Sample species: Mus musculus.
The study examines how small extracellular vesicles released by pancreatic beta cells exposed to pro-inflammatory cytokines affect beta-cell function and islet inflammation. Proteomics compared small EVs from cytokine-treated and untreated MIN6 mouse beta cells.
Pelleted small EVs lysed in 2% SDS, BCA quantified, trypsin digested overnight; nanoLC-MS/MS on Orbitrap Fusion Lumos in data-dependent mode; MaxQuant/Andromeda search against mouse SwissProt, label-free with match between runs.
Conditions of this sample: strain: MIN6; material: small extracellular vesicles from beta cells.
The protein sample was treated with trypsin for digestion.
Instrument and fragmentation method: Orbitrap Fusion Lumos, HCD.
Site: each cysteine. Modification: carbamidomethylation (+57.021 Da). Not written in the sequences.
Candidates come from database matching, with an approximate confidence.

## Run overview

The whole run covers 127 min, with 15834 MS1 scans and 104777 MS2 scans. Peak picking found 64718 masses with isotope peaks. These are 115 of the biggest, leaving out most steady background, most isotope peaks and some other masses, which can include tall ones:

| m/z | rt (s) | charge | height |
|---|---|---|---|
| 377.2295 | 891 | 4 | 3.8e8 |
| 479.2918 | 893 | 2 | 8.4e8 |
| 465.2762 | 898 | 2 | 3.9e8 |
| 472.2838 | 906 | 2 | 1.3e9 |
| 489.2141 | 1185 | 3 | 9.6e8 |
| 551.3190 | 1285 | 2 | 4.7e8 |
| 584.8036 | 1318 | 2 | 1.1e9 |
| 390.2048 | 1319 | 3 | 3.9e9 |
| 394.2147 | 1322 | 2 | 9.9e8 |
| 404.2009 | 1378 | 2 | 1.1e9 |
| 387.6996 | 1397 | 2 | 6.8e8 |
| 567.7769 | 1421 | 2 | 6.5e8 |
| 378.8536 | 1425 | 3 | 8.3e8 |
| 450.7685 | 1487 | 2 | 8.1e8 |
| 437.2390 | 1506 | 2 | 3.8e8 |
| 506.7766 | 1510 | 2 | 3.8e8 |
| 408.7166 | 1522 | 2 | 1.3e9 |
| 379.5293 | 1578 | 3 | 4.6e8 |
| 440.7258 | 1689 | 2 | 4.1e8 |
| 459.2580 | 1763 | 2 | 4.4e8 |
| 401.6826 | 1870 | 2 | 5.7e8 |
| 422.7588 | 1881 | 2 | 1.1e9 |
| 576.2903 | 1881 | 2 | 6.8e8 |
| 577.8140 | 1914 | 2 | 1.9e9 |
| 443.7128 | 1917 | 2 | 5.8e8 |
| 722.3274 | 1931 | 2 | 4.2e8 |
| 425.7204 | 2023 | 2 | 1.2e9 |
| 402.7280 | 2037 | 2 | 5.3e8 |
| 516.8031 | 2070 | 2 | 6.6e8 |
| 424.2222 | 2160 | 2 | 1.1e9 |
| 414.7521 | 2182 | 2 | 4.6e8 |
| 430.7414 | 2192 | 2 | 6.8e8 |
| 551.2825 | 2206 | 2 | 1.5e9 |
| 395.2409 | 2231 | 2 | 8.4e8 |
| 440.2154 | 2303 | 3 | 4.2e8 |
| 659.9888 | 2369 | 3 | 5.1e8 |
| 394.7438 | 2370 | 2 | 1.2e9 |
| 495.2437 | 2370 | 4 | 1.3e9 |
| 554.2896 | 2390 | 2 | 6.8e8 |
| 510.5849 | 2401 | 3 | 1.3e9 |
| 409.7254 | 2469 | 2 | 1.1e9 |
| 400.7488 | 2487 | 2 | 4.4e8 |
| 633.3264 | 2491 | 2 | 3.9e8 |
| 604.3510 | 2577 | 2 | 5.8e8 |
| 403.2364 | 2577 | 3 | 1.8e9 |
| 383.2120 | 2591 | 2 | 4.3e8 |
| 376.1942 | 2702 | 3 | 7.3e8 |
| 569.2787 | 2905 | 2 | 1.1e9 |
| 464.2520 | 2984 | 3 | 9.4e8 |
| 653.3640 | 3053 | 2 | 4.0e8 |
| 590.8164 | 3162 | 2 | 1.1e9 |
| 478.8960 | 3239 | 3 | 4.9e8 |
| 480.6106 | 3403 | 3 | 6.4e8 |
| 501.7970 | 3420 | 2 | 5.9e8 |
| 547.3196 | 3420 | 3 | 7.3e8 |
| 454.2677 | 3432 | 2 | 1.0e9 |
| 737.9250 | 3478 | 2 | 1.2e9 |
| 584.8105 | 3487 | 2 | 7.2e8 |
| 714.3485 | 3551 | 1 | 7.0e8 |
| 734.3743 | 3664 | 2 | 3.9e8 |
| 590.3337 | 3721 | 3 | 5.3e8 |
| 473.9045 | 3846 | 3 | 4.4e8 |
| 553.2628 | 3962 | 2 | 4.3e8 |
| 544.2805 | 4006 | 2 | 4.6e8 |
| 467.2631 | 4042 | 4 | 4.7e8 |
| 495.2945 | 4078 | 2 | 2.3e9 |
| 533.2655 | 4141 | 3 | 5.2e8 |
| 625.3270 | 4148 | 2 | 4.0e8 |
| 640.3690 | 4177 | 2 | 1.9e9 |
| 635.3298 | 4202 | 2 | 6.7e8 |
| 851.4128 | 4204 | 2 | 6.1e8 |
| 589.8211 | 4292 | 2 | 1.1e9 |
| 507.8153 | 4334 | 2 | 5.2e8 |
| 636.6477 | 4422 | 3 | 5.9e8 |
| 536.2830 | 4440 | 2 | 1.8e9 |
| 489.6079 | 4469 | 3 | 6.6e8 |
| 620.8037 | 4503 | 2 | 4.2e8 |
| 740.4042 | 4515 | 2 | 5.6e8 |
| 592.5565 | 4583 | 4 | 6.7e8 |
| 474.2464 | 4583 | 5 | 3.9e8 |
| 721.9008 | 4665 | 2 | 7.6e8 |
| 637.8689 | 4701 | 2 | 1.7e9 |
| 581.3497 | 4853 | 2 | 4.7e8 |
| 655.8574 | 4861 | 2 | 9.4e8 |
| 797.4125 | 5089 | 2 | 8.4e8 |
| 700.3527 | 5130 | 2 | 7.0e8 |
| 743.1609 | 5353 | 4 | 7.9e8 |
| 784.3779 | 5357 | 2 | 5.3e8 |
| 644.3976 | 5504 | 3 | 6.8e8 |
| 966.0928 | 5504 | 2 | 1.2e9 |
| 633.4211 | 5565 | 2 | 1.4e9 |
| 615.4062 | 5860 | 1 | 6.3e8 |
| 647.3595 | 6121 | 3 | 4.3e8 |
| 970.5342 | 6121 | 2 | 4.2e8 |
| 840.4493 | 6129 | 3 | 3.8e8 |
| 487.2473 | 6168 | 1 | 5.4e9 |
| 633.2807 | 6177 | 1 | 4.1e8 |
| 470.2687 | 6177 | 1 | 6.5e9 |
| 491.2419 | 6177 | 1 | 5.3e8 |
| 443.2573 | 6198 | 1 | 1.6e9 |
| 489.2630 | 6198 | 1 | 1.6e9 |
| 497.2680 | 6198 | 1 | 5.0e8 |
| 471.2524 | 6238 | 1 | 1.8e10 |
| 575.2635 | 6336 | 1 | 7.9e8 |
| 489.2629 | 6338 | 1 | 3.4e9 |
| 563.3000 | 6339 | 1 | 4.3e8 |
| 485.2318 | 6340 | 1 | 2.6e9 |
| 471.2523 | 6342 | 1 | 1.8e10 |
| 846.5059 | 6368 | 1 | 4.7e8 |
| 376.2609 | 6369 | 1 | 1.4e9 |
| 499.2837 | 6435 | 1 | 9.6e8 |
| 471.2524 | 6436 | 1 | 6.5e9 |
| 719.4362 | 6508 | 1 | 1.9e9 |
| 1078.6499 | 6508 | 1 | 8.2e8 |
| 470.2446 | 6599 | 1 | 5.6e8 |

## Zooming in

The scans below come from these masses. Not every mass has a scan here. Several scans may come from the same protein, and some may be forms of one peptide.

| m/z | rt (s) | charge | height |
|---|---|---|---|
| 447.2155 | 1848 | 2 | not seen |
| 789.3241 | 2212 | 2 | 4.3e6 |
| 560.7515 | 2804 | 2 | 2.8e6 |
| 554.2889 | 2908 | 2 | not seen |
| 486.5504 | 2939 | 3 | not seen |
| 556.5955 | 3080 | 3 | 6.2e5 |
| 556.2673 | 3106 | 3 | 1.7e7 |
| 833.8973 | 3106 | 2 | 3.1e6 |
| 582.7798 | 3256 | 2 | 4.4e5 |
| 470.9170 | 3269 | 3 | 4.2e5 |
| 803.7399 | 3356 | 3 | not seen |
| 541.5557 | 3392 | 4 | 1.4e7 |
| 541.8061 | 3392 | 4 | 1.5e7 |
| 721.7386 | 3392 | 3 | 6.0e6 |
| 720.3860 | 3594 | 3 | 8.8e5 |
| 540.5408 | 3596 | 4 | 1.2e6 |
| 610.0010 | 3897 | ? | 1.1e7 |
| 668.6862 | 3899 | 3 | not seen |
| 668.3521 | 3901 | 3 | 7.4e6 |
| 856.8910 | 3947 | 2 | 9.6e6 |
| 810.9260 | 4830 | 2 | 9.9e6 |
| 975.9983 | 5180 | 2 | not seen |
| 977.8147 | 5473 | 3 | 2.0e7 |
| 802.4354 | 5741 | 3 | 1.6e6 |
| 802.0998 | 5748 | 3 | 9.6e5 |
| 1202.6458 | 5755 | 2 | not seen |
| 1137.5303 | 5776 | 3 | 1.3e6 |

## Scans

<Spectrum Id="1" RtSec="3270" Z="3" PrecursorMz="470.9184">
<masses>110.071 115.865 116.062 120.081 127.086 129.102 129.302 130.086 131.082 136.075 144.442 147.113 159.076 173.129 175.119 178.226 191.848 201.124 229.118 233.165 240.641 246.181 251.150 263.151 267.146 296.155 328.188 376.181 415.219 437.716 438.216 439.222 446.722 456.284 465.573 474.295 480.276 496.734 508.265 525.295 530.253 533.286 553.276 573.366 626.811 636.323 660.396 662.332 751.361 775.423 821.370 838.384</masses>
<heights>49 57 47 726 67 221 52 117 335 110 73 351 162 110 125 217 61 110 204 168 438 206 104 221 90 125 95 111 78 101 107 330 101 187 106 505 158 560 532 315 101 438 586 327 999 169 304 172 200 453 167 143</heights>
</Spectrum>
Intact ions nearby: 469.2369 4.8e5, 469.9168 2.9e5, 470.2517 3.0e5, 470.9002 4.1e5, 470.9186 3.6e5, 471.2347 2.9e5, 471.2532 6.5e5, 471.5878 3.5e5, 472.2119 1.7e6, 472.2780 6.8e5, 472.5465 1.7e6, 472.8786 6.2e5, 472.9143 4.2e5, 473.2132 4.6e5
Peaks accounted for: 120.081 (imm(F)) | 508.265 (b4+) | 474.295 (y4+) | 775.423 (y7+) | 147.113 (y1+) | 573.366 (y5+) | 660.396 (y6+) | 129.102 (y1-H2O+) | 246.181 (y2+) | 751.361 (b6+) | 456.284 (y4-H2O+) | 636.323 (b5+) | 821.370 (b7-NH3+) | 480.276 (a4+) | 838.384 (b7+) | 130.086 (y1-NH3+) | 376.181 (b6++) | 173.129 (y3++) | 328.188 (internal VEV) | 415.219 (internal SVEV)
Proposed sequence: FRGFQDSVEVVK
Reliability: secure
Also possible: nothing close

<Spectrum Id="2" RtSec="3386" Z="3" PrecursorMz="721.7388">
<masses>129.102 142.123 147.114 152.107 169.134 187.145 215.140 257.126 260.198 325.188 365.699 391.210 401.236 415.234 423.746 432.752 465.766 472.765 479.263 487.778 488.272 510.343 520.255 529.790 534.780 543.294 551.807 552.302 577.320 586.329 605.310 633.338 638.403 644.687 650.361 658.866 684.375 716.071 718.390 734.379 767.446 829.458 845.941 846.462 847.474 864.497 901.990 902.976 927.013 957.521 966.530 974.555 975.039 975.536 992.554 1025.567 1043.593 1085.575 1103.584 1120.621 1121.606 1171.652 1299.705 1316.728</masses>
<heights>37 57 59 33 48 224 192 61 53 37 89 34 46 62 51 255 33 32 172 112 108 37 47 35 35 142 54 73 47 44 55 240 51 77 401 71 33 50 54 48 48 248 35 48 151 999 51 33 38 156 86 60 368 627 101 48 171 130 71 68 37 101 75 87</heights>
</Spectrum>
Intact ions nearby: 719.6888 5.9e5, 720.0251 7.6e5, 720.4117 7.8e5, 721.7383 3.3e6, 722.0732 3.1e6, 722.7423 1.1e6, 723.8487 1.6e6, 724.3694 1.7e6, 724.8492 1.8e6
Peaks accounted for: 864.497 (y7+) | 975.536 (y8-NH3+) | 650.361 (b12++) | 975.039 (y17++) | 432.752 (y7++) | 829.458 (b8-H2O+) | 633.338 (internal PGVHEL) | 187.145 (y3++) | 215.140 (b2+) | 479.263 (internal VHEL) | 1043.593 (b10+) | 847.474 (b8+) | 487.778 (y8-H2O++) | 488.272 (y8-NH3++) | 1171.652 (b11+) | 992.554 (y8+) | 1316.728 (y11+) | 966.530 (y17-NH3++) | 1299.705 (b12+) | 552.302 (y9-NH3++) | 1103.584 (y9-NH3+) | 658.866 (y11++) | 1120.621 (y9+) | 415.234 (b8-H2O++) | 257.126 (internal QQ) | 974.555 (y8-H2O+) | 147.114 (y1+) | 605.310 (internal PEQHI) | 718.390 (internal PEQHIL) | 551.807 (y9-H2O++) | 260.198 (y2+) | 638.403 (y5+) | 423.746 (y7-H2O++) | 716.071 (precursor-NH3+++) | 734.379 (b7+) | 1025.567 (y18++) | 767.446 (y6+) | 577.320 (b11-H2O++) | 520.255 (internal PGVHE) | 586.329 (b11++) | 510.343 (y4+) | 129.102 (y1-H2O+) | 325.188 (internal PVQ) | 391.210 (internal PGVH) | 472.765 (b9++)
Proposed sequence: LTPGVHELPVQQPEQHILK
Reliability: secure
Also possible: nothing close

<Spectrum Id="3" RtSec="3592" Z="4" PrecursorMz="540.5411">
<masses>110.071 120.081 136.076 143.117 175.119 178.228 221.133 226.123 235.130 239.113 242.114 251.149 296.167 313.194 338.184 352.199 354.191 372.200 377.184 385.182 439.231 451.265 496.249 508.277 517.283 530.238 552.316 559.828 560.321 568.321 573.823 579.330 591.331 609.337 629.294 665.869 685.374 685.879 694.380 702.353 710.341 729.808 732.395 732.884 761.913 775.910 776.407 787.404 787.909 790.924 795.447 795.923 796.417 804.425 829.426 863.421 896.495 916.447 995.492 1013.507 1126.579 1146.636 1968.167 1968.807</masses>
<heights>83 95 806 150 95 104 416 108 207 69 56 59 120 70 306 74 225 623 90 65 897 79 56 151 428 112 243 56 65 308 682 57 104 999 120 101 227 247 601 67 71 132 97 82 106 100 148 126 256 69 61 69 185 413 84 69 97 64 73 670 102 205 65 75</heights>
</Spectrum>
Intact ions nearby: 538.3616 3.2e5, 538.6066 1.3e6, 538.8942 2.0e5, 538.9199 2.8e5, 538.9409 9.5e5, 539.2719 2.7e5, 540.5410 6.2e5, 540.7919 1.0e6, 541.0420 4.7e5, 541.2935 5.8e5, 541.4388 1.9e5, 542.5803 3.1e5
Peaks accounted for: 609.337 (y5+) | 439.231 (y3+) | 136.076 (imm(Y)) | 573.823 (b11++) | 1013.507 (y9+) | 372.200 (b4+) | 694.380 (b14++) | 517.283 (b10++) | 804.425 (b16++) | 568.321 (b6+) | 338.184 (y2+) | 787.909 (y14-NH3++) | 685.879 (b14-H2O++ 13C) | 552.316 (y4+) | 685.374 (b14-H2O++) | 354.191 (b4-H2O+) | 235.130 (b5++) | 1146.636 (b11+) | 796.417 (y14++) | 508.277 (b10-H2O++) | 776.407 (b15++ 13C) | 787.404 (y14-H2O++) | 296.167 (y5-H2O++) | 226.123 (b5-H2O++) | 591.331 (y5-H2O+) | 665.869 (b13++) | 775.910 (b15++) | 896.495 (b9+) | 732.395 (y13++) | 175.119 (y1+) | 829.426 (y7+) | 110.071 (imm(H)) | 451.265 (internal VTHL) | 352.199 (internal THL) | 995.492 (y9-H2O+) | 239.113 (internal TH) | 916.447 (y8+) | 795.447 (b8+) | 251.149 (internal HL) | 242.114 (internal PSG)
Proposed sequence: RGASPVQVTHLPSGYGLTYR
Reliability: secure
Also possible: nothing close

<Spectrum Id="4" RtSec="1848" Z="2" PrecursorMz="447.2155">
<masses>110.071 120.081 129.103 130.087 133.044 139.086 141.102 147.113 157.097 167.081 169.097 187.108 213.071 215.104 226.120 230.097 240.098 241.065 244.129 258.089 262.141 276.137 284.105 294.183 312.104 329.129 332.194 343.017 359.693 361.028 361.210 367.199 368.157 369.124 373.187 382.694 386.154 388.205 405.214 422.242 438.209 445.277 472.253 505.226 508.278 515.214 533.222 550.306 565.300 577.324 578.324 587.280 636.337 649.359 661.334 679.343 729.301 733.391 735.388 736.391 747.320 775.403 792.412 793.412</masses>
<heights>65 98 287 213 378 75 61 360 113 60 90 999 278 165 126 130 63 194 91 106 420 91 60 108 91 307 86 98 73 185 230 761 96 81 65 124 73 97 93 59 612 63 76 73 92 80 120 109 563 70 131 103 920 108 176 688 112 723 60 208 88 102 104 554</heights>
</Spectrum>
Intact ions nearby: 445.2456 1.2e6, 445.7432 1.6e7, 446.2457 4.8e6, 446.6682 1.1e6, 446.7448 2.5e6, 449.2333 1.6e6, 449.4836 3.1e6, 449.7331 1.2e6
Peaks accounted for: 187.108 (internal VD-CO) | 636.337 (y6+) | 367.199 (y7++) | 733.391 (y7+) | 438.209 (precursor-H2O++) | 565.300 (y5+) | 262.141 (y2+) | 133.044 (a1+) | 147.113 (y1+) | 329.129 (b3+) | 129.103 (y1-H2O+) | 361.210 (y3+) | 130.087 (y1-NH3+) | 215.104 (internal VD) | 230.097 (a2+) | 226.120 (internal PAG) | 533.222 (b5+) | 729.301 (b7-H2O+) | 258.089 (b2+) | 120.081 (imm(F)) | 508.278 (y4+) | 276.137 (internal AGF) | 244.129 (y2-H2O+) | 169.097 (internal PA) | 747.320 (b7+) | 515.214 (b5-H2O+) | 505.226 (a5+) | 386.154 (b4+) | 373.187 (internal PAGF) | 141.102 (internal PA-CO)
Proposed sequence: CPAGFVDK
Reliability: secure
Also possible: nothing close

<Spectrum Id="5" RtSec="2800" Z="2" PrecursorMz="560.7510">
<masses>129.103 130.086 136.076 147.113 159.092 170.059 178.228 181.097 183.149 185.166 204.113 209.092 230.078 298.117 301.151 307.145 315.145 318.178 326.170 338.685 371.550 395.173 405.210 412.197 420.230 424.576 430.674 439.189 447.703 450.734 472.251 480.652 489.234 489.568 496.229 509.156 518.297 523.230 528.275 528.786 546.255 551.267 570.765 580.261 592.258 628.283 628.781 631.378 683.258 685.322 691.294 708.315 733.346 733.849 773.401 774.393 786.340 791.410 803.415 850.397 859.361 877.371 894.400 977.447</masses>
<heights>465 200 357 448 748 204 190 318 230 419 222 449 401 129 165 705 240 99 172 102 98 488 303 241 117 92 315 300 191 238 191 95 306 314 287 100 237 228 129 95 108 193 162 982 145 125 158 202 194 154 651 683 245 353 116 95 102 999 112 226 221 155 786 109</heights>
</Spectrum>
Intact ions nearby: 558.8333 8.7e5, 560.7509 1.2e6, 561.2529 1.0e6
Peaks accounted for: 580.261 (y4+) | 894.400 (y6+) | 159.092 (imm(W)) | 307.145 (y2+) | 708.315 (y5+) | 691.294 (y5-NH3+) | 395.173 (b3-H2O+) | 129.103 (y1-H2O+) | 209.092 (b2-H2O+) | 147.113 (y1+) | 439.189 (y6-NH3++) | 496.229 (y7++) | 412.197 (internal PWQ) | 315.145 (internal WQ) | 523.230 (b4-H2O+) | 130.086 (y1-NH3+) | 683.258 (b5-H2O+) | 447.703 (y6++) | 877.371 (y6-NH3+) | 420.230 (y3+)
Proposed sequence: EPWQCICK
Reliability: secure
Also possible: nothing close

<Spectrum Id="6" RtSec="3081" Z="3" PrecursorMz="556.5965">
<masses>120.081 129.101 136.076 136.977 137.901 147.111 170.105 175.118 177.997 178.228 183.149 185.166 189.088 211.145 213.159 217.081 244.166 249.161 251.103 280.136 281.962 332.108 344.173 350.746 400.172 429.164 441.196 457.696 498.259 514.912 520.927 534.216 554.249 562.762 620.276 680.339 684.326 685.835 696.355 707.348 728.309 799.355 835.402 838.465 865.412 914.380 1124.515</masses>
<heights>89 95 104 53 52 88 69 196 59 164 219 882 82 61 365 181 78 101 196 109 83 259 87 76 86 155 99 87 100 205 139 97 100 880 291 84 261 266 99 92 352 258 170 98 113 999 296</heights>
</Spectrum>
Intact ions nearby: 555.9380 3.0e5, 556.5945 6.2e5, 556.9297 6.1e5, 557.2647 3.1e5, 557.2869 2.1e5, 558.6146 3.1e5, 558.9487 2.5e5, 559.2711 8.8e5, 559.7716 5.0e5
Peaks accounted for: 914.380 (y7+) | 185.166 (a2+) | 562.762 (y9++) | 213.159 (b2+) | 728.309 (y12++) | 1124.515 (y9+) | 620.276 (y10++) | 684.326 (y5+) | 332.108 (internal SED) | 799.355 (y6+) | 183.149 (internal PI-CO) | 175.118 (y1+) | 217.081 (internal SE) | 429.164 (internal SEDP) | 554.249 (y9-NH3++) | 498.259 (y3+) | 441.196 (internal DPIN[+0.9840]) | 457.696 (y7++) | 400.172 (y6++) | 189.088 (internal SE-CO) | 211.145 (internal PI)
Proposed sequence: LVSEDPIN[+0.9840]DGEWHR
Reliability: secure
Also possible: nothing close

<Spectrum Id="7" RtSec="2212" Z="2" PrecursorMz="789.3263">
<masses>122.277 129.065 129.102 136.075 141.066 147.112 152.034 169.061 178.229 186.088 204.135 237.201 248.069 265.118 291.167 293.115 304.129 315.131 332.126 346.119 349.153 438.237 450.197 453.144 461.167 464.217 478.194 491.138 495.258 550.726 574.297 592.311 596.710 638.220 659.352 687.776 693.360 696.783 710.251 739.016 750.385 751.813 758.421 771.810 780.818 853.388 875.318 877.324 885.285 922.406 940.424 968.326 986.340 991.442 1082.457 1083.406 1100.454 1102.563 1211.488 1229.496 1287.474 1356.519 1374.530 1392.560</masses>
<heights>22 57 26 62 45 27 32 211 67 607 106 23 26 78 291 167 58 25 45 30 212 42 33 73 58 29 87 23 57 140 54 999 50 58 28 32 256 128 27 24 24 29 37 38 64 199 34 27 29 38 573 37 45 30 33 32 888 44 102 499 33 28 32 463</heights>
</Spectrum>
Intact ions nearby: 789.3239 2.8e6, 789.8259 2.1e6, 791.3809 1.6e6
Peaks accounted for: 592.311 (y6+) | 1100.454 (y10+) | 186.088 (b2+) | 940.424 (y9+) | 1229.496 (y11+) | 1392.560 (y12+) | 291.167 (y3+) | 693.360 (y7+) | 349.153 (b3+) | 169.061 (b2-NH3+) | 853.388 (y8+) | 293.115 (internal YE) | 550.726 (y10++) | 696.783 (y12++) | 204.135 (y2+) | 1211.488 (y11-H2O+) | 478.194 (b4+) | 265.118 (internal YE-CO) | 453.144 (internal YEC) | 780.818 (precursor-NH3++) | 136.075 (imm(Y)) | 461.167 (b4-NH3+) | 638.220 (b5+) | 495.258 (y5+) | 574.297 (y6-H2O+) | 332.126 (b3-NH3+) | 986.340 (b8+) | 438.237 (y4+) | 922.406 (y9-H2O+) | 968.326 (b8-H2O+) | 1082.457 (y10-H2O+) | 1287.474 (b11+) | 450.197 (a4+) | 687.776 (y12-H2O++) | 1374.530 (b12+) | 1083.406 (b9+) | 885.285 (b7+) | 751.813 (y13-H2O++) | 1356.519 (b12-H2O+) | 147.112 (y1+) | 129.102 (y1-H2O+) | 248.069 (internal CS)
Proposed sequence: GQYECSCTPGFSGK
Reliability: secure
Also possible: nothing close

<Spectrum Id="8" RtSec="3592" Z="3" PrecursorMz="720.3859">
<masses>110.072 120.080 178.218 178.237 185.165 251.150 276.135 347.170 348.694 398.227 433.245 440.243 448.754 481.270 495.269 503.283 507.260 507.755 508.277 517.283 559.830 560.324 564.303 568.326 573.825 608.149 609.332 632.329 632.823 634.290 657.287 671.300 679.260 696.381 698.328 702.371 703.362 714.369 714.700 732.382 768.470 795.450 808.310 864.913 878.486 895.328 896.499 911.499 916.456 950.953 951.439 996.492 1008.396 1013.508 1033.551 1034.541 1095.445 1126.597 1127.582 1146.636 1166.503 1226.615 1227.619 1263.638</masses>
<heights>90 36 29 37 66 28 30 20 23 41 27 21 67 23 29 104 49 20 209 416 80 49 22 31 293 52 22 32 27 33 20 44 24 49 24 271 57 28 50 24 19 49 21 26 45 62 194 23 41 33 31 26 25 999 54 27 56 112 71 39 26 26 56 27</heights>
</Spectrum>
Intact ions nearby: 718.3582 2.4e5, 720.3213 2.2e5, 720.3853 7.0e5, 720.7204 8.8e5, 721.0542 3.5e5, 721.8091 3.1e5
The same neutral mass as scan 3, in a different charge state and at about the same time. Shared peaks include that scan's b9+, b10++, b11+, b11++, y5+, y8+, y9+ and y13++.
Peaks accounted for: 1013.508 (y9+) | 517.283 (b10++) | 573.825 (b11++) | 508.277 (b10-H2O++) | 896.499 (b9+) | 1126.597 (y10+) | 110.072 (imm(H)) | 448.754 (b9++) | 1033.551 (b10+) | 714.700 (precursor-NH3+++) | 795.450 (b8+) | 696.381 (b7+) | 507.260 (y9++) | 878.486 (b9-H2O+) | 398.227 (b8++) | 916.456 (y8+) | 1146.636 (b11+) | 632.329 (y11++) | 568.326 (b6+) | 251.150 (internal HL) | 714.369 (precursor-H2O+++) | 1263.638 (y11+) | 996.492 (y9-NH3+) | 732.382 (y13++) | 911.499 (b18++) | 348.694 (b7++) | 609.332 (y5+) | 440.243 (b9-NH3++)
Proposed sequence: RGASPVQVTHLPSGYGLTYR
Reliability: probable
Also possible: nothing close

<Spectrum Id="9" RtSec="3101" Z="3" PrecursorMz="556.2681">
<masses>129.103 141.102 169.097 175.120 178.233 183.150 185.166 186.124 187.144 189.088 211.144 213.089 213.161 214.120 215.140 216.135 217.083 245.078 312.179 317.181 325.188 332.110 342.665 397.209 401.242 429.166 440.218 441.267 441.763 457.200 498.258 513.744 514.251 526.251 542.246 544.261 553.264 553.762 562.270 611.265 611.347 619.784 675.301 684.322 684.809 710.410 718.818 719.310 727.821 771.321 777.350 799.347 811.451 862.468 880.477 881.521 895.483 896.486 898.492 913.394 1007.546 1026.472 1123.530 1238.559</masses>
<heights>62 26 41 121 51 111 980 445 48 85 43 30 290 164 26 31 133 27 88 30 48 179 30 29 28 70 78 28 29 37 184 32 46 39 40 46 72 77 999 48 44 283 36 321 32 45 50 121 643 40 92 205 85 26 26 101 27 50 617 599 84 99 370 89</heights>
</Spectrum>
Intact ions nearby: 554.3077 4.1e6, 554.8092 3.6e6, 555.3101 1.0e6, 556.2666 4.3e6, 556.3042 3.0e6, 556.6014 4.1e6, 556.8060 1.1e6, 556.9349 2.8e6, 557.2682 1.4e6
Compared with scan 6, the neutral mass is about 0.99 Da lighter. The peaks in common include that scan's b2+, y1+, y3+, y5+ and y6+. Moved by the same mass, divided by the ion's charge: scan 6's y7+ to 913.394, y7++ to 457.200, y9+ to 1123.530, y9++ to 562.270, y10++ to 619.784.
Peaks accounted for: 562.270 (y9++) | 185.166 (a2+) | 727.821 (y12++) | 913.394 (y7+) | 1123.530 (y9+) | 684.322 (y5+) | 213.161 (b2+) | 619.784 (y10++) | 799.347 (y6+) | 498.258 (y3+) | 332.110 (internal SED) | 217.083 (internal SE) | 175.120 (y1+) | 719.310 (y12-NH3++) | 183.150 (internal PI-CO) | 1026.472 (y8+) | 777.350 (y13++) | 1238.559 (y10+) | 312.179 (y2+) | 189.088 (internal SE-CO) | 440.218 (internal DPIN) | 553.762 (y9-H2O++ 13C) | 553.264 (y9-H2O++) | 718.818 (y12-H2O++) | 325.188 (internal PIN) | 611.265 (y10-NH3++) | 544.261 (b5+) | 211.144 (internal PI) | 526.251 (b5-H2O+) | 457.200 (y7++) | 675.301 (y11-H2O++) | 513.744 (y8++) | 342.665 (y5++) | 213.089 (internal DP) | 245.078 (internal ED)
Proposed sequence: LVSEDPINDGEWHR
Reliability: secure
Also possible: nothing close

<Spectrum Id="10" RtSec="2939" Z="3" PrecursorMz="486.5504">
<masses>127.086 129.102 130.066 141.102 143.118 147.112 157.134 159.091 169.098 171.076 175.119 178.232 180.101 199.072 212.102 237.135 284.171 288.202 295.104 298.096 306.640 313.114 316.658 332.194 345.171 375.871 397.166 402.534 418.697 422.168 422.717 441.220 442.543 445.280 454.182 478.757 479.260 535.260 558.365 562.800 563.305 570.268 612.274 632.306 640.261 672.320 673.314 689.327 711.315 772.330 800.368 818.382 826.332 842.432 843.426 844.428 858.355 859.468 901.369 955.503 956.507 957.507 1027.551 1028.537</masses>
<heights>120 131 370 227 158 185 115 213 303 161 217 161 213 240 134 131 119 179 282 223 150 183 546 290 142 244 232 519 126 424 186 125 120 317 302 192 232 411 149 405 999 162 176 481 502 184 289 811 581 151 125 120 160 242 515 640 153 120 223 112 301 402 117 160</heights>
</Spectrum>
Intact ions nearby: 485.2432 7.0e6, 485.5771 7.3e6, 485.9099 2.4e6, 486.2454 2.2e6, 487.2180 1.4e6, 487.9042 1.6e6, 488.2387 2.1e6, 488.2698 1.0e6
Peaks accounted for: 689.327 (y6+) | 316.658 (y5++) | 640.261 (b5+) | 632.306 (y5+) | 422.168 (y3+) | 535.260 (y4+) | 454.182 (b4+) | 397.166 (b3+) | 298.096 (b2+) | 159.091 (imm(W)) | 147.112 (y1+) | 612.274 (a5+) | 826.332 (b7+) | 345.171 (y6++) | 129.102 (y1-H2O+) | 800.368 (y7-H2O+) | 818.382 (y7+)
Proposed sequence: CHVGWEGPLCDK
Reliability: secure
Also possible: nothing close

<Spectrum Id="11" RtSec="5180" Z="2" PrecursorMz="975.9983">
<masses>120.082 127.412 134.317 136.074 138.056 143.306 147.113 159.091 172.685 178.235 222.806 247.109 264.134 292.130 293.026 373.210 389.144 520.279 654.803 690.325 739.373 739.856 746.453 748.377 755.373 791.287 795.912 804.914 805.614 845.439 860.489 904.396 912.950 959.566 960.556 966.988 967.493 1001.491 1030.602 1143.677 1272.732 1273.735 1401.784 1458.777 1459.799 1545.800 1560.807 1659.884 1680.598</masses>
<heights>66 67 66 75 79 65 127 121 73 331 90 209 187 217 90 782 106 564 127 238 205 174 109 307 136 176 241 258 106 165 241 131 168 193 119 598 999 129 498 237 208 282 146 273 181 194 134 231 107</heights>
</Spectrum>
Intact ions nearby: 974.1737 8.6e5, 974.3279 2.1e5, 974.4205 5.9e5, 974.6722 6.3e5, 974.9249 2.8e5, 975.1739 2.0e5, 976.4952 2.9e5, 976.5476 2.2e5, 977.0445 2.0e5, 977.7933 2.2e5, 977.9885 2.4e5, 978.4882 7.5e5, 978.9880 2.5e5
Peaks accounted for: 967.493 (precursor-NH3++) | 373.210 (y3+) | 966.988 (precursor-H2O++) | 520.279 (y4+) | 1030.602 (y9+) | 1273.735 (y11+ 13C) | 1458.777 (y13+) | 860.489 (y7+) | 1143.677 (y10+) | 1659.884 (y15+) | 292.130 (b2+) | 1272.732 (y11+) | 1545.800 (y14+) | 959.566 (y8+) | 264.134 (a2+) | 791.287 (b7-NH3+) | 1401.784 (y12+) | 1560.807 (b14-H2O+) | 147.113 (y1+) | 746.453 (y6+) | 389.144 (b3-NH3+) | 136.074 (imm(Y)) | 120.082 (imm(F))
Proposed sequence: QYNSGEELAVNIIFPEK
Reliability: secure
Also possible: nothing close

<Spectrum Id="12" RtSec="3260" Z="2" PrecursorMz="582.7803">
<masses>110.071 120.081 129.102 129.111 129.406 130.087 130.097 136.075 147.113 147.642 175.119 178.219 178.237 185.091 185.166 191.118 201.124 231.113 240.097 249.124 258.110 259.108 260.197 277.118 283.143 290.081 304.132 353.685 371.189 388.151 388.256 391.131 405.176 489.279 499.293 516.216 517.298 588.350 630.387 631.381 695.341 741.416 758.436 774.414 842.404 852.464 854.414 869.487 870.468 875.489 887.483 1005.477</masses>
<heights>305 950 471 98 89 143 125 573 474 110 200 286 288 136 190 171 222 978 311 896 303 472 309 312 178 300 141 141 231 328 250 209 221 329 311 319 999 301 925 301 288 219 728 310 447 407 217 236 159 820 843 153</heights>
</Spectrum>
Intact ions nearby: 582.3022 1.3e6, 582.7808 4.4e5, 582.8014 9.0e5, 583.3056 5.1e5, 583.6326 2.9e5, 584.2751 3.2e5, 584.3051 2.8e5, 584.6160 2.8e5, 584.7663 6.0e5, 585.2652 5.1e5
Peaks accounted for: 875.489 (y7+) | 489.279 (y4+) | 774.414 (y6+) | 588.350 (y5+) | 290.081 (b2+) | 391.131 (b3+) | 175.119 (y1+)
Proposed sequence: CETWVSNLR
Reliability: probable
Also possible: nothing close

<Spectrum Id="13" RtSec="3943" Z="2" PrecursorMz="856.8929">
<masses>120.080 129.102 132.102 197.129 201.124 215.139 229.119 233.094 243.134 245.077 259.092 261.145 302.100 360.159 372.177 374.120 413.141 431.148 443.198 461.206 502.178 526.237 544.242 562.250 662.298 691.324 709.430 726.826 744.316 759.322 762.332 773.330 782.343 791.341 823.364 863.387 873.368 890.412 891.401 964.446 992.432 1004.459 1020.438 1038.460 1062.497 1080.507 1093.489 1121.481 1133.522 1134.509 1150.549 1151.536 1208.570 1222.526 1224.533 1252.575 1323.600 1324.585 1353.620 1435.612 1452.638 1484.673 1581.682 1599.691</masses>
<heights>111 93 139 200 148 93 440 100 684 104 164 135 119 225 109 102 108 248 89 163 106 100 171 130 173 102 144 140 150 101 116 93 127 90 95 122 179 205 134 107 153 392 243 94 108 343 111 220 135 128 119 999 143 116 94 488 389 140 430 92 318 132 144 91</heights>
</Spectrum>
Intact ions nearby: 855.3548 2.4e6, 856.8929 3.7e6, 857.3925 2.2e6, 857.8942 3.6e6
Peaks accounted for: 1151.536 (b10+) | 243.134 (y2-H2O+) | 1252.575 (y11+) | 229.119 (b2+) | 1353.620 (y12+) | 1004.459 (y9+) | 1323.600 (b12+) | 1080.507 (b9+) | 1452.638 (b13+) | 360.159 (b3+) | 890.412 (y8+) | 662.298 (b12++) | 544.242 (b5-H2O+) | 259.092 (internal EE) | 461.206 (b4+) | 744.316 (y7-H2O+) | 201.124 (a2+) | 1581.682 (b14+) | 1208.570 (b11+) | 726.826 (b13++) | 132.102 (y1+) | 1133.522 (b10-H2O+) | 261.145 (y2+) | 1484.673 (y13+) | 562.250 (b5+) | 1134.509 (b10-NH3+) | 782.343 (b14-H2O++) | 302.100 (internal GDE) | 120.080 (imm(F)) | 372.177 (y3-H2O+) | 1062.497 (b9-H2O+) | 245.077 (internal DE) | 691.324 (b6-H2O+) | 374.120 (internal DEE) | 233.094 (internal MT) | 823.364 (b7+) | 1435.612 (b13-NH3+) | 1599.691 (y14+) | 791.341 (b14++) | 443.198 (b4-H2O+)
Proposed sequence: IDMTTFNKEAGDEEI
Reliability: secure
Also possible: nothing close

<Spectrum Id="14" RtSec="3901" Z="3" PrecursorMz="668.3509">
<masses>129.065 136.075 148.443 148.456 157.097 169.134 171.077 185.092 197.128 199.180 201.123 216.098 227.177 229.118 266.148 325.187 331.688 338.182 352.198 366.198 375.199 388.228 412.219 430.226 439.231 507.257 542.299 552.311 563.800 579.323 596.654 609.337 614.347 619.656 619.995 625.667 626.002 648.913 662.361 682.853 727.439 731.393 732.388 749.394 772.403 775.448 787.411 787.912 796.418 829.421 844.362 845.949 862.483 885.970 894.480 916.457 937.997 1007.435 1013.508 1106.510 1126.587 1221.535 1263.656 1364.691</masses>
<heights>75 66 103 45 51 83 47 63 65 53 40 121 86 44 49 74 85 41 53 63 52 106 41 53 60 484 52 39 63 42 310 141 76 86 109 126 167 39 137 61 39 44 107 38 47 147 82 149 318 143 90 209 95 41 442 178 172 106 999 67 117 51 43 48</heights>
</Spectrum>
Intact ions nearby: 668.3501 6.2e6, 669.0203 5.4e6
Against scan 3, the neutral mass is about 156.10 Da lighter. Shared peaks include scan 3's y3+, y4+, y5+, y7+, y8+, y9+, y13++ and y14++. Shifted by that mass: that scan's b4+ to 216.098 (b3+ here), b6+ to 412.219 (b5+ here).
Peaks accounted for: 1013.508 (y9+) | 507.257 (y9++) | 894.480 (y16++) | 796.418 (y14++) | 596.654 (y16+++) | 845.949 (y15++) | 916.457 (y8+) | 937.997 (y17++) | 626.002 (y17+++ 13C) | 787.912 (y14-NH3++) | 829.421 (y7+) | 609.337 (y5+) | 662.361 (internal PVQVTH) | 625.667 (y17+++) | 216.098 (b3+) | 1126.587 (y10+) | 732.388 (y13++) | 169.134 (internal PV-CO) | 787.411 (y14-H2O++) | 129.065 (b2+) | 325.187 (internal PVQ) | 136.075 (imm(Y)) | 197.128 (internal PV) | 185.092 (internal SP) | 563.800 (y10++) | 682.853 (y12++) | 439.231 (y3+) | 430.226 (b9-H2O++) | 352.198 (internal THL) | 157.097 (internal SP-CO) | 1364.691 (y12+) | 772.403 (y6+) | 1263.656 (y11+) | 885.970 (y16-NH3++) | 338.182 (y2+) | 412.219 (b5+) | 201.123 (internal VT) | 552.311 (y4+)
Proposed sequence: GASPVQVTHLPSGYGLTYR
Reliability: secure
Also possible: nothing close

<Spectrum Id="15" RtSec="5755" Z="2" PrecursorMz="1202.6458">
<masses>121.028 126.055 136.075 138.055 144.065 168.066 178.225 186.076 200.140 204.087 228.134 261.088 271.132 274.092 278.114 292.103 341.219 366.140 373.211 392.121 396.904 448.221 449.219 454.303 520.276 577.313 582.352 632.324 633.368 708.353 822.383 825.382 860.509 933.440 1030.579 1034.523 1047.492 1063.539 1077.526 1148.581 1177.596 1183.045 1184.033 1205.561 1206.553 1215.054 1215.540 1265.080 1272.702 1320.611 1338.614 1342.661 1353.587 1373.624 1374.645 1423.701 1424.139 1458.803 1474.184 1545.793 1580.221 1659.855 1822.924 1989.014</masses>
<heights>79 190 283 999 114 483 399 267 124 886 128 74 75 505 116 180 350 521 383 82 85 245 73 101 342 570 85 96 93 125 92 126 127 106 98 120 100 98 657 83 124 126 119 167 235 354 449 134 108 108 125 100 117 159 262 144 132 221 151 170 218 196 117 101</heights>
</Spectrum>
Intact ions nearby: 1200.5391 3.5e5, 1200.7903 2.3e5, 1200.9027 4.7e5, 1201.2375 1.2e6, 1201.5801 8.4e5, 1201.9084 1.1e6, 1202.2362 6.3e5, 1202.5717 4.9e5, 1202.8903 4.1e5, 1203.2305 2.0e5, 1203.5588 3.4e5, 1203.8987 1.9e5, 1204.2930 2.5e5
Relative to scan 11, the neutral mass is about 453.29 Da heavier. Shared peaks include that scan's y3+, y4+, y9+, y13+, y14+ and y15+.
Peaks accounted for: 373.211 (y3+) | 341.219 (b3+) | 520.276 (y4+) | 136.075 (imm(Y)) | 1458.803 (y13+) | 1659.855 (y15+) | 1545.793 (y14+) | 228.134 (b2+) | 200.140 (a2+) | 1822.924 (y16+) | 1272.702 (y11+) | 454.303 (b4+) | 1030.579 (y9+) | 633.368 (y5+) | 582.352 (b5+)
Proposed sequence: NLLLQYNSGEELAVNIIFPEK
Reliability: secure
Also possible: nothing close

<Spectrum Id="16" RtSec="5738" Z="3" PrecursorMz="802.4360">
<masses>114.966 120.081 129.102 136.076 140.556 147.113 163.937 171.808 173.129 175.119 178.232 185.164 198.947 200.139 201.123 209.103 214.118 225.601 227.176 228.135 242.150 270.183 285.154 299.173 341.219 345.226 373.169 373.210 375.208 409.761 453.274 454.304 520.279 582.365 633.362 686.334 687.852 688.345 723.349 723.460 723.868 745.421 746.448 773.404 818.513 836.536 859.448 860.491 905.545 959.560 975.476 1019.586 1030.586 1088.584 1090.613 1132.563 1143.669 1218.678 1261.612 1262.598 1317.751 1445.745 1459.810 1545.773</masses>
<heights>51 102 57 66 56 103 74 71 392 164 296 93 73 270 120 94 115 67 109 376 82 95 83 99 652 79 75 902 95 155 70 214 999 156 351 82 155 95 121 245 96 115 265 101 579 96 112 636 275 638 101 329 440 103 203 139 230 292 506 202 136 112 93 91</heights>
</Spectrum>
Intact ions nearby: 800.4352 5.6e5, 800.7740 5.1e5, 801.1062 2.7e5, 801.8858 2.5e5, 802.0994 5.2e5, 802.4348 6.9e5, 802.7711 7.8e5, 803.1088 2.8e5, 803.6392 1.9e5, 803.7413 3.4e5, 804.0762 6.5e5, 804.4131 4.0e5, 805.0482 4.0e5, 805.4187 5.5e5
Peaks accounted for: 520.279 (y4+) | 373.210 (y3+) | 341.219 (b3+) | 959.560 (y8+) | 860.491 (y7+) | 1261.612 (b11+) | 1030.586 (y9+) | 228.135 (b2+) | 633.362 (y5+) | 200.139 (a2+) | 746.448 (y6+) | 1143.669 (y10+) | 454.304 (b4+) | 582.365 (b5+) | 1132.563 (b10+) | 214.118 (internal VN) | 745.421 (b6+) | 1445.745 (b13+) | 227.176 (internal LL) | 147.113 (y1+) | 120.081 (imm(F)) | 773.404 (y14++) | 285.154 (internal AVN) | 242.150 (internal LQ) | 136.076 (imm(Y)) | 129.102 (y1-H2O+)
Proposed sequence: NLLLQYNSGEELAVNIIFPEK picked at isotope +1
Reliability: secure
Also possible: nothing close

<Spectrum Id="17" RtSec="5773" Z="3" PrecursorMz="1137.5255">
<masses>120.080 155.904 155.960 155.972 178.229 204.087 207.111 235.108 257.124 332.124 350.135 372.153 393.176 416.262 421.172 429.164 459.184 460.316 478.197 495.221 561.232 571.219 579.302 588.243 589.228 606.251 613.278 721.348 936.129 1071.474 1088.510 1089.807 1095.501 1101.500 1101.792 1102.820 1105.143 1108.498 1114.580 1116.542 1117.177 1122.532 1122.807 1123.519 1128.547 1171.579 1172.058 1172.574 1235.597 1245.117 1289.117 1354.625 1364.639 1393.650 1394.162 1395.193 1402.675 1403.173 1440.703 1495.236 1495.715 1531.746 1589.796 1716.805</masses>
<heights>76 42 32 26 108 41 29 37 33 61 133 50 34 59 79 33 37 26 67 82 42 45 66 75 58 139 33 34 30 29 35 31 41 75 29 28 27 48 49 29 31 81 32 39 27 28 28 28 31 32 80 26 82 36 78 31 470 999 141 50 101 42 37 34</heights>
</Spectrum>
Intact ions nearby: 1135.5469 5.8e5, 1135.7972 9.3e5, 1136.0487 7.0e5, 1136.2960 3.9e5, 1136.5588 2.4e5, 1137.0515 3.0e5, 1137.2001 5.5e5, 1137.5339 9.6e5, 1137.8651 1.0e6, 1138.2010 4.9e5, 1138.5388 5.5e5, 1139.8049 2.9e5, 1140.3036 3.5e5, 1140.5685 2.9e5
Peaks accounted for: none made
Proposed sequence: unassigned

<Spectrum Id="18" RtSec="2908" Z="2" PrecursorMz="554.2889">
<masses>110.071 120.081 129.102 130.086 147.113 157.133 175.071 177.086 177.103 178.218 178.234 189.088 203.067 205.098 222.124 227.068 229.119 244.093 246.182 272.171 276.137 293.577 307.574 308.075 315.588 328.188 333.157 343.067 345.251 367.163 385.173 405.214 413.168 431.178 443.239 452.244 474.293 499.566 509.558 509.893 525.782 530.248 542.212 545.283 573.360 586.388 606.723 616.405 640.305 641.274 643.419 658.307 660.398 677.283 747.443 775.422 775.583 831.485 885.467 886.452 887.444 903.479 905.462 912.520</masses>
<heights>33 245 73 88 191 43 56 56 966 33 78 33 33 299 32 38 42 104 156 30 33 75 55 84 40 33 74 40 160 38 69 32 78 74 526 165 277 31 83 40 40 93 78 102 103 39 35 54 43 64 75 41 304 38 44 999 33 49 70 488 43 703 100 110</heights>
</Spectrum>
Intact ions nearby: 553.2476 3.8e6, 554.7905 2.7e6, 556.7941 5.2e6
Against scan 1, the neutral mass is about 303.17 Da lighter. The peaks in common include scan 1's y1+, y2+, y4+, y5+, y6+ and y7+. Shifted by that mass: scan 1's b4+ to 205.098 (b2+ here), b5+ to 333.157 (b3+ here).
Peaks accounted for: 775.422 (y7+) | 177.103 (a2+) | 903.479 (y8+) | 443.239 (y8-H2O++) | 886.452 (y8-NH3+) | 660.398 (y6+) | 205.098 (b2+) | 474.293 (y4+) | 120.081 (imm(F)) | 147.113 (y1+) | 452.244 (y8++) | 345.251 (y3+) | 246.182 (y2+) | 244.093 (internal QD) | 573.360 (y5+) | 545.283 (precursor-H2O++) | 130.086 (y1-NH3+) | 431.178 (internal DSVE) | 333.157 (b3+) | 129.102 (y1-H2O+) | 885.467 (y8-H2O+) | 175.071 (internal DS-CO) | 229.119 (internal VE) | 525.782 (y9++) | 203.067 (internal DS) | 276.137 (internal FQ) | 328.188 (internal VEV)
Proposed sequence: GFQDSVEVVK
Reliability: secure
Also possible: nothing close

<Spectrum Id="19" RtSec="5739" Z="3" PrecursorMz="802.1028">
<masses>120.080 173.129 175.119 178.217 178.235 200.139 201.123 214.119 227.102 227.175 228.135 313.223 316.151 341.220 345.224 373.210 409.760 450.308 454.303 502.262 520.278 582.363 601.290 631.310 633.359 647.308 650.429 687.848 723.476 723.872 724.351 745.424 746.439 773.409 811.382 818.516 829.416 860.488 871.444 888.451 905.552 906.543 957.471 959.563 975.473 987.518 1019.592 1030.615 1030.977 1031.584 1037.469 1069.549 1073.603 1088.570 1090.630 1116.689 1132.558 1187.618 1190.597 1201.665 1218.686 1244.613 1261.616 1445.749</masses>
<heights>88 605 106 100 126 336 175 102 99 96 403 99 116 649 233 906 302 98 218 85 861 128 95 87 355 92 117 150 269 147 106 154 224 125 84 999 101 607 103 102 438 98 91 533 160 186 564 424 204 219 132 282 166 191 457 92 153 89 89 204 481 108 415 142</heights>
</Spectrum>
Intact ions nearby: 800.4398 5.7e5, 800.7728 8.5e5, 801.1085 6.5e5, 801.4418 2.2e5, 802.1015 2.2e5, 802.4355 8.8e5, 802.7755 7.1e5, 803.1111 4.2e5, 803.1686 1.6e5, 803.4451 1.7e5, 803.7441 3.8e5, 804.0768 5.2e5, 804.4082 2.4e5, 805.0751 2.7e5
The same neutral mass as scan 15, at another charge and at about the same time. Recurring here: scan 15's b2+, b3+, b4+, b5+, y3+, y4+ and y5+.
Peaks accounted for: 373.210 (y3+) | 520.278 (y4+) | 341.220 (b3+) | 860.488 (y7+) | 959.563 (y8+) | 1261.616 (b11+) | 228.135 (b2+) | 633.359 (y5+) | 200.139 (a2+) | 746.439 (y6+) | 454.303 (b4+) | 745.424 (b6+) | 1132.558 (b10+) | 1445.749 (b13+) | 582.363 (b5+) | 773.409 (y14++) | 214.119 (internal VN) | 227.102 (internal PE) | 313.223 (a3+) | 227.175 (internal LL) | 120.080 (imm(F)) | 502.262 (y4-H2O+)
Proposed sequence: NLLLQYNSGEELAVNIIFPEK
Reliability: secure
Also possible: nothing close

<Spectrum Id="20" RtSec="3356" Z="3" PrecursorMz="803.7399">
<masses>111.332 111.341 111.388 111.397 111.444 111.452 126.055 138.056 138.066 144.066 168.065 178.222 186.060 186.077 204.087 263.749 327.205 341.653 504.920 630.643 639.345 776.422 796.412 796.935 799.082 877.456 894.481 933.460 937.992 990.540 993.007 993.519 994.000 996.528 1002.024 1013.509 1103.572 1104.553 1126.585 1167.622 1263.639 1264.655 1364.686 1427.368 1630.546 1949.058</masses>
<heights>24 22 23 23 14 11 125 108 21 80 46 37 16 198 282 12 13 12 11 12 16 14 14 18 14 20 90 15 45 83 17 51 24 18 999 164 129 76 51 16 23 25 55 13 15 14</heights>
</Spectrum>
Peaks accounted for: none made
Proposed sequence: unassigned

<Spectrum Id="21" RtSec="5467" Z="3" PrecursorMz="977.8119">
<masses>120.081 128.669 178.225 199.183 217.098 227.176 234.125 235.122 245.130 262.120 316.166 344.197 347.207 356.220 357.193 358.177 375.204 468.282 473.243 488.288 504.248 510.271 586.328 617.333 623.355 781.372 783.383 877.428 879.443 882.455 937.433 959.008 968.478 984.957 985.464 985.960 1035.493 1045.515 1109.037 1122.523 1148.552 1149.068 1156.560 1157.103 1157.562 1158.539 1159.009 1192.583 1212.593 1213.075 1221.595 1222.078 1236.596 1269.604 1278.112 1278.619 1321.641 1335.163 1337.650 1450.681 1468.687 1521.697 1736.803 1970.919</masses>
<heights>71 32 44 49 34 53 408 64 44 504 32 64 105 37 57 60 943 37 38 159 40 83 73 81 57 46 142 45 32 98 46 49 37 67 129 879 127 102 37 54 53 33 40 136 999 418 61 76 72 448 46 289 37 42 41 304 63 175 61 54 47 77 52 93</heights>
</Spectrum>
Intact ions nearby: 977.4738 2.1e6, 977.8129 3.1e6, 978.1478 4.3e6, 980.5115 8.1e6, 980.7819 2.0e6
Peaks accounted for: none made
Proposed sequence: no confident match
Several fragments fit a peptide of similar m/z: NFLIEPFVPHSQAEEFYVCIYATR, charge 3, m/z 977.48; its peaks: 262.120 (b2+) | 375.204 (b3+) | 488.288 (b4+) | 510.271 (y4+) | 617.333 (b5+) | 623.355 (y5+) | 783.383 (y6+) | 882.455 (y7+) | 1045.515 (y8+) | 1192.583 (y9+) | 1521.697 (y12+) | 1736.803 (y14+) | 1970.919 (y16+)

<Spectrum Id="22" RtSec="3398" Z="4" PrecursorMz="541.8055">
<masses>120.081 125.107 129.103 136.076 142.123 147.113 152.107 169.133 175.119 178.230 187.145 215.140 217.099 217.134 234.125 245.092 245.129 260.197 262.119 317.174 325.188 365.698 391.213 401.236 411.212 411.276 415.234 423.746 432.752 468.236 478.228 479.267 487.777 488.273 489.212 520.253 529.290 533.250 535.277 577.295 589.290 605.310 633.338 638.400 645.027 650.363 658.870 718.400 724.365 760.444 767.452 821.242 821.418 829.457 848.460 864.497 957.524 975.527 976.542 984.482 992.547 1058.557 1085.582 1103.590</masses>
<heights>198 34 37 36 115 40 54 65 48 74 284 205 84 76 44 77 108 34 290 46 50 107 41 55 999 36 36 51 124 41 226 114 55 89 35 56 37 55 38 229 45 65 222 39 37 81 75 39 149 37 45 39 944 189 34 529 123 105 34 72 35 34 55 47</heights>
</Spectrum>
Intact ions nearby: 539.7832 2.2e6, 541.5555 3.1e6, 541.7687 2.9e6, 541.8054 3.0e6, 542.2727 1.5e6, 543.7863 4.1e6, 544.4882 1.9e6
Peaks accounted for: 864.497 (y7+) | 187.145 (y3++) | 633.338 (internal PGVHEL) | 215.140 (b2+) | 829.457 (b8-H2O+) | 432.752 (y7++) | 975.527 (y8-NH3+) | 488.273 (y8-NH3++) | 650.363 (b12++) | 658.870 (y11++) | 605.310 (internal PEQHI) | 520.253 (internal PGVHE) | 487.777 (y8-H2O++) | 423.746 (y7-H2O++) | 325.188 (internal PVQ) | 1103.590 (y9-NH3+) | 767.452 (y6+) | 391.213 (internal PGVH) | 147.113 (y1+) | 638.400 (y5+) | 129.103 (y1-H2O+) | 415.234 (b8-H2O++) | 992.547 (y8+) | 260.197 (y2+) | 848.460 (y14++)
Proposed sequence: LTPGVHELPVQQPEQHILK picked at isotope +1
Reliability: secure
Also possible: nothing close

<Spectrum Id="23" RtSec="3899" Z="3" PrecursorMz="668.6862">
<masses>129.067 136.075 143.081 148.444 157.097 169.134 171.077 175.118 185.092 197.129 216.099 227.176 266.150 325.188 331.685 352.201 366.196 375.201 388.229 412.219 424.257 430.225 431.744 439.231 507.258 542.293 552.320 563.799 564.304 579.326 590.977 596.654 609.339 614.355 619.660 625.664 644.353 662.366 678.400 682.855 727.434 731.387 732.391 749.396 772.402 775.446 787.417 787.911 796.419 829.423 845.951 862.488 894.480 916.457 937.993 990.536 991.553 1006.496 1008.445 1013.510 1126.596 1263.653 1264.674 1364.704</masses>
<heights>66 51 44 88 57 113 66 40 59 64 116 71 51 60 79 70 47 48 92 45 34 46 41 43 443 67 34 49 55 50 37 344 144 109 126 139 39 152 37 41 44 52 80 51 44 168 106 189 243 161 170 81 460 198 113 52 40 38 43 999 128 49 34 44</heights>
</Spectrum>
Peaks accounted for: 1013.510 (y9+) | 894.480 (y16++) | 507.258 (y9++) | 596.654 (y16+++) | 796.419 (y14++) | 916.457 (y8+) | 787.911 (y14-NH3++) | 845.951 (y15++) | 829.423 (y7+) | 662.366 (internal PVQVTH) | 609.339 (y5+) | 625.664 (y17+++) | 1126.596 (y10+) | 216.099 (b3+) | 937.993 (y17++) | 169.134 (internal PV-CO) | 787.417 (y14-H2O++) | 732.391 (y13++) | 352.201 (internal THL) | 129.067 (b2+) | 197.129 (internal PV) | 325.188 (internal PVQ) | 185.092 (internal SP) | 157.097 (internal SP-CO) | 564.304 (y10++ 13C) | 990.536 (b10+) | 136.075 (imm(Y)) | 1263.653 (y11+) | 563.799 (y10++) | 430.225 (b9-H2O++) | 412.219 (b5+) | 1364.704 (y12+) | 772.402 (y6+) | 439.231 (y3+) | 682.855 (y12++) | 175.118 (y1+) | 424.257 (internal PVQV) | 552.320 (y4+)
Proposed sequence: GASPVQVTHLPSGYGLTYR picked at isotope +1
Reliability: secure
Also possible: nothing close

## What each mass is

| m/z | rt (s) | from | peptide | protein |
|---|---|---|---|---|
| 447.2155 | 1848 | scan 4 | CPAGFVDK | Dlk1 |
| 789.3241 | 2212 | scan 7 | GQYECSCTPGFSGK | Dlk1 |
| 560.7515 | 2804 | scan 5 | EPWQCICK | Dlk1 |
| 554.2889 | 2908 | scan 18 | GFQDSVEVVK | Kct2 (or a close relative) |
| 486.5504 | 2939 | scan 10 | CHVGWEGPLCDK | Dlk1 |
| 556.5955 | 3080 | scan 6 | LVSEDPIN[+0.9840]DGEWHR | - |
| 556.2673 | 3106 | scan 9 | LVSEDPINDGEWHR | - |
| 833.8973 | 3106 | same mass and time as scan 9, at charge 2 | LVSEDPINDGEWHR | - |
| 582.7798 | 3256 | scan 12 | CETWVSNLR | Dlk1 |
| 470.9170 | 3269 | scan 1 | FRGFQDSVEVVK | Kct2 (or a close relative) |
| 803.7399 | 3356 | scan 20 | unlabelled | - |
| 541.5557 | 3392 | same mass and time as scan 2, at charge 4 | LTPGVHELPVQQPEQHILK | Dlk1 |
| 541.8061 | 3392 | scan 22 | LTPGVHELPVQQPEQHILK picked at isotope +1 | Dlk1 |
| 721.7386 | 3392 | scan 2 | LTPGVHELPVQQPEQHILK | Dlk1 |
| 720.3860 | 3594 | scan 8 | RGASPVQVTHLPSGYGLTYR | Dlk1 |
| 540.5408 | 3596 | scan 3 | RGASPVQVTHLPSGYGLTYR | Dlk1 |
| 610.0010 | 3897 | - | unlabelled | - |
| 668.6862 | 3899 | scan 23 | GASPVQVTHLPSGYGLTYR picked at isotope +1 | Dlk1 |
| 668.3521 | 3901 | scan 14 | GASPVQVTHLPSGYGLTYR | Dlk1 |
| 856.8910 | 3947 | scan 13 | IDMTTFNKEAGDEEI | Dlk1 |
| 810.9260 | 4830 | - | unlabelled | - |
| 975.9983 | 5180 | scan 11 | QYNSGEELAVNIIFPEK | Dlk1 |
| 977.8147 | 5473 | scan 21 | unlabelled | - |
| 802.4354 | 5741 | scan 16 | NLLLQYNSGEELAVNIIFPEK picked at isotope +1 | Dlk1 |
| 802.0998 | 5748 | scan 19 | NLLLQYNSGEELAVNIIFPEK | Dlk1 |
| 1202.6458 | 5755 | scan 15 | NLLLQYNSGEELAVNIIFPEK | Dlk1 |
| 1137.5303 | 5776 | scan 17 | unlabelled | - |

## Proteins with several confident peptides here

- Scans 1 and 18: 2 peptides of Keratinocyte-associated transmembrane protein 2 (Kct2, Q8K201). These scans cover residues 171-182 of its 259 residues.
- Scans 2, 3, 4, 5, 7, 8, 10, 11, 12, 13, 14, 15, 16, 19, 22 and 23: 11 peptides of Protein delta homolog 1 (Dlk1, Q09163). These scans cover residues 45-56, 70-77, 109-122, 198-205, 250-288, 332-340 and 350-385 of its 385 residues.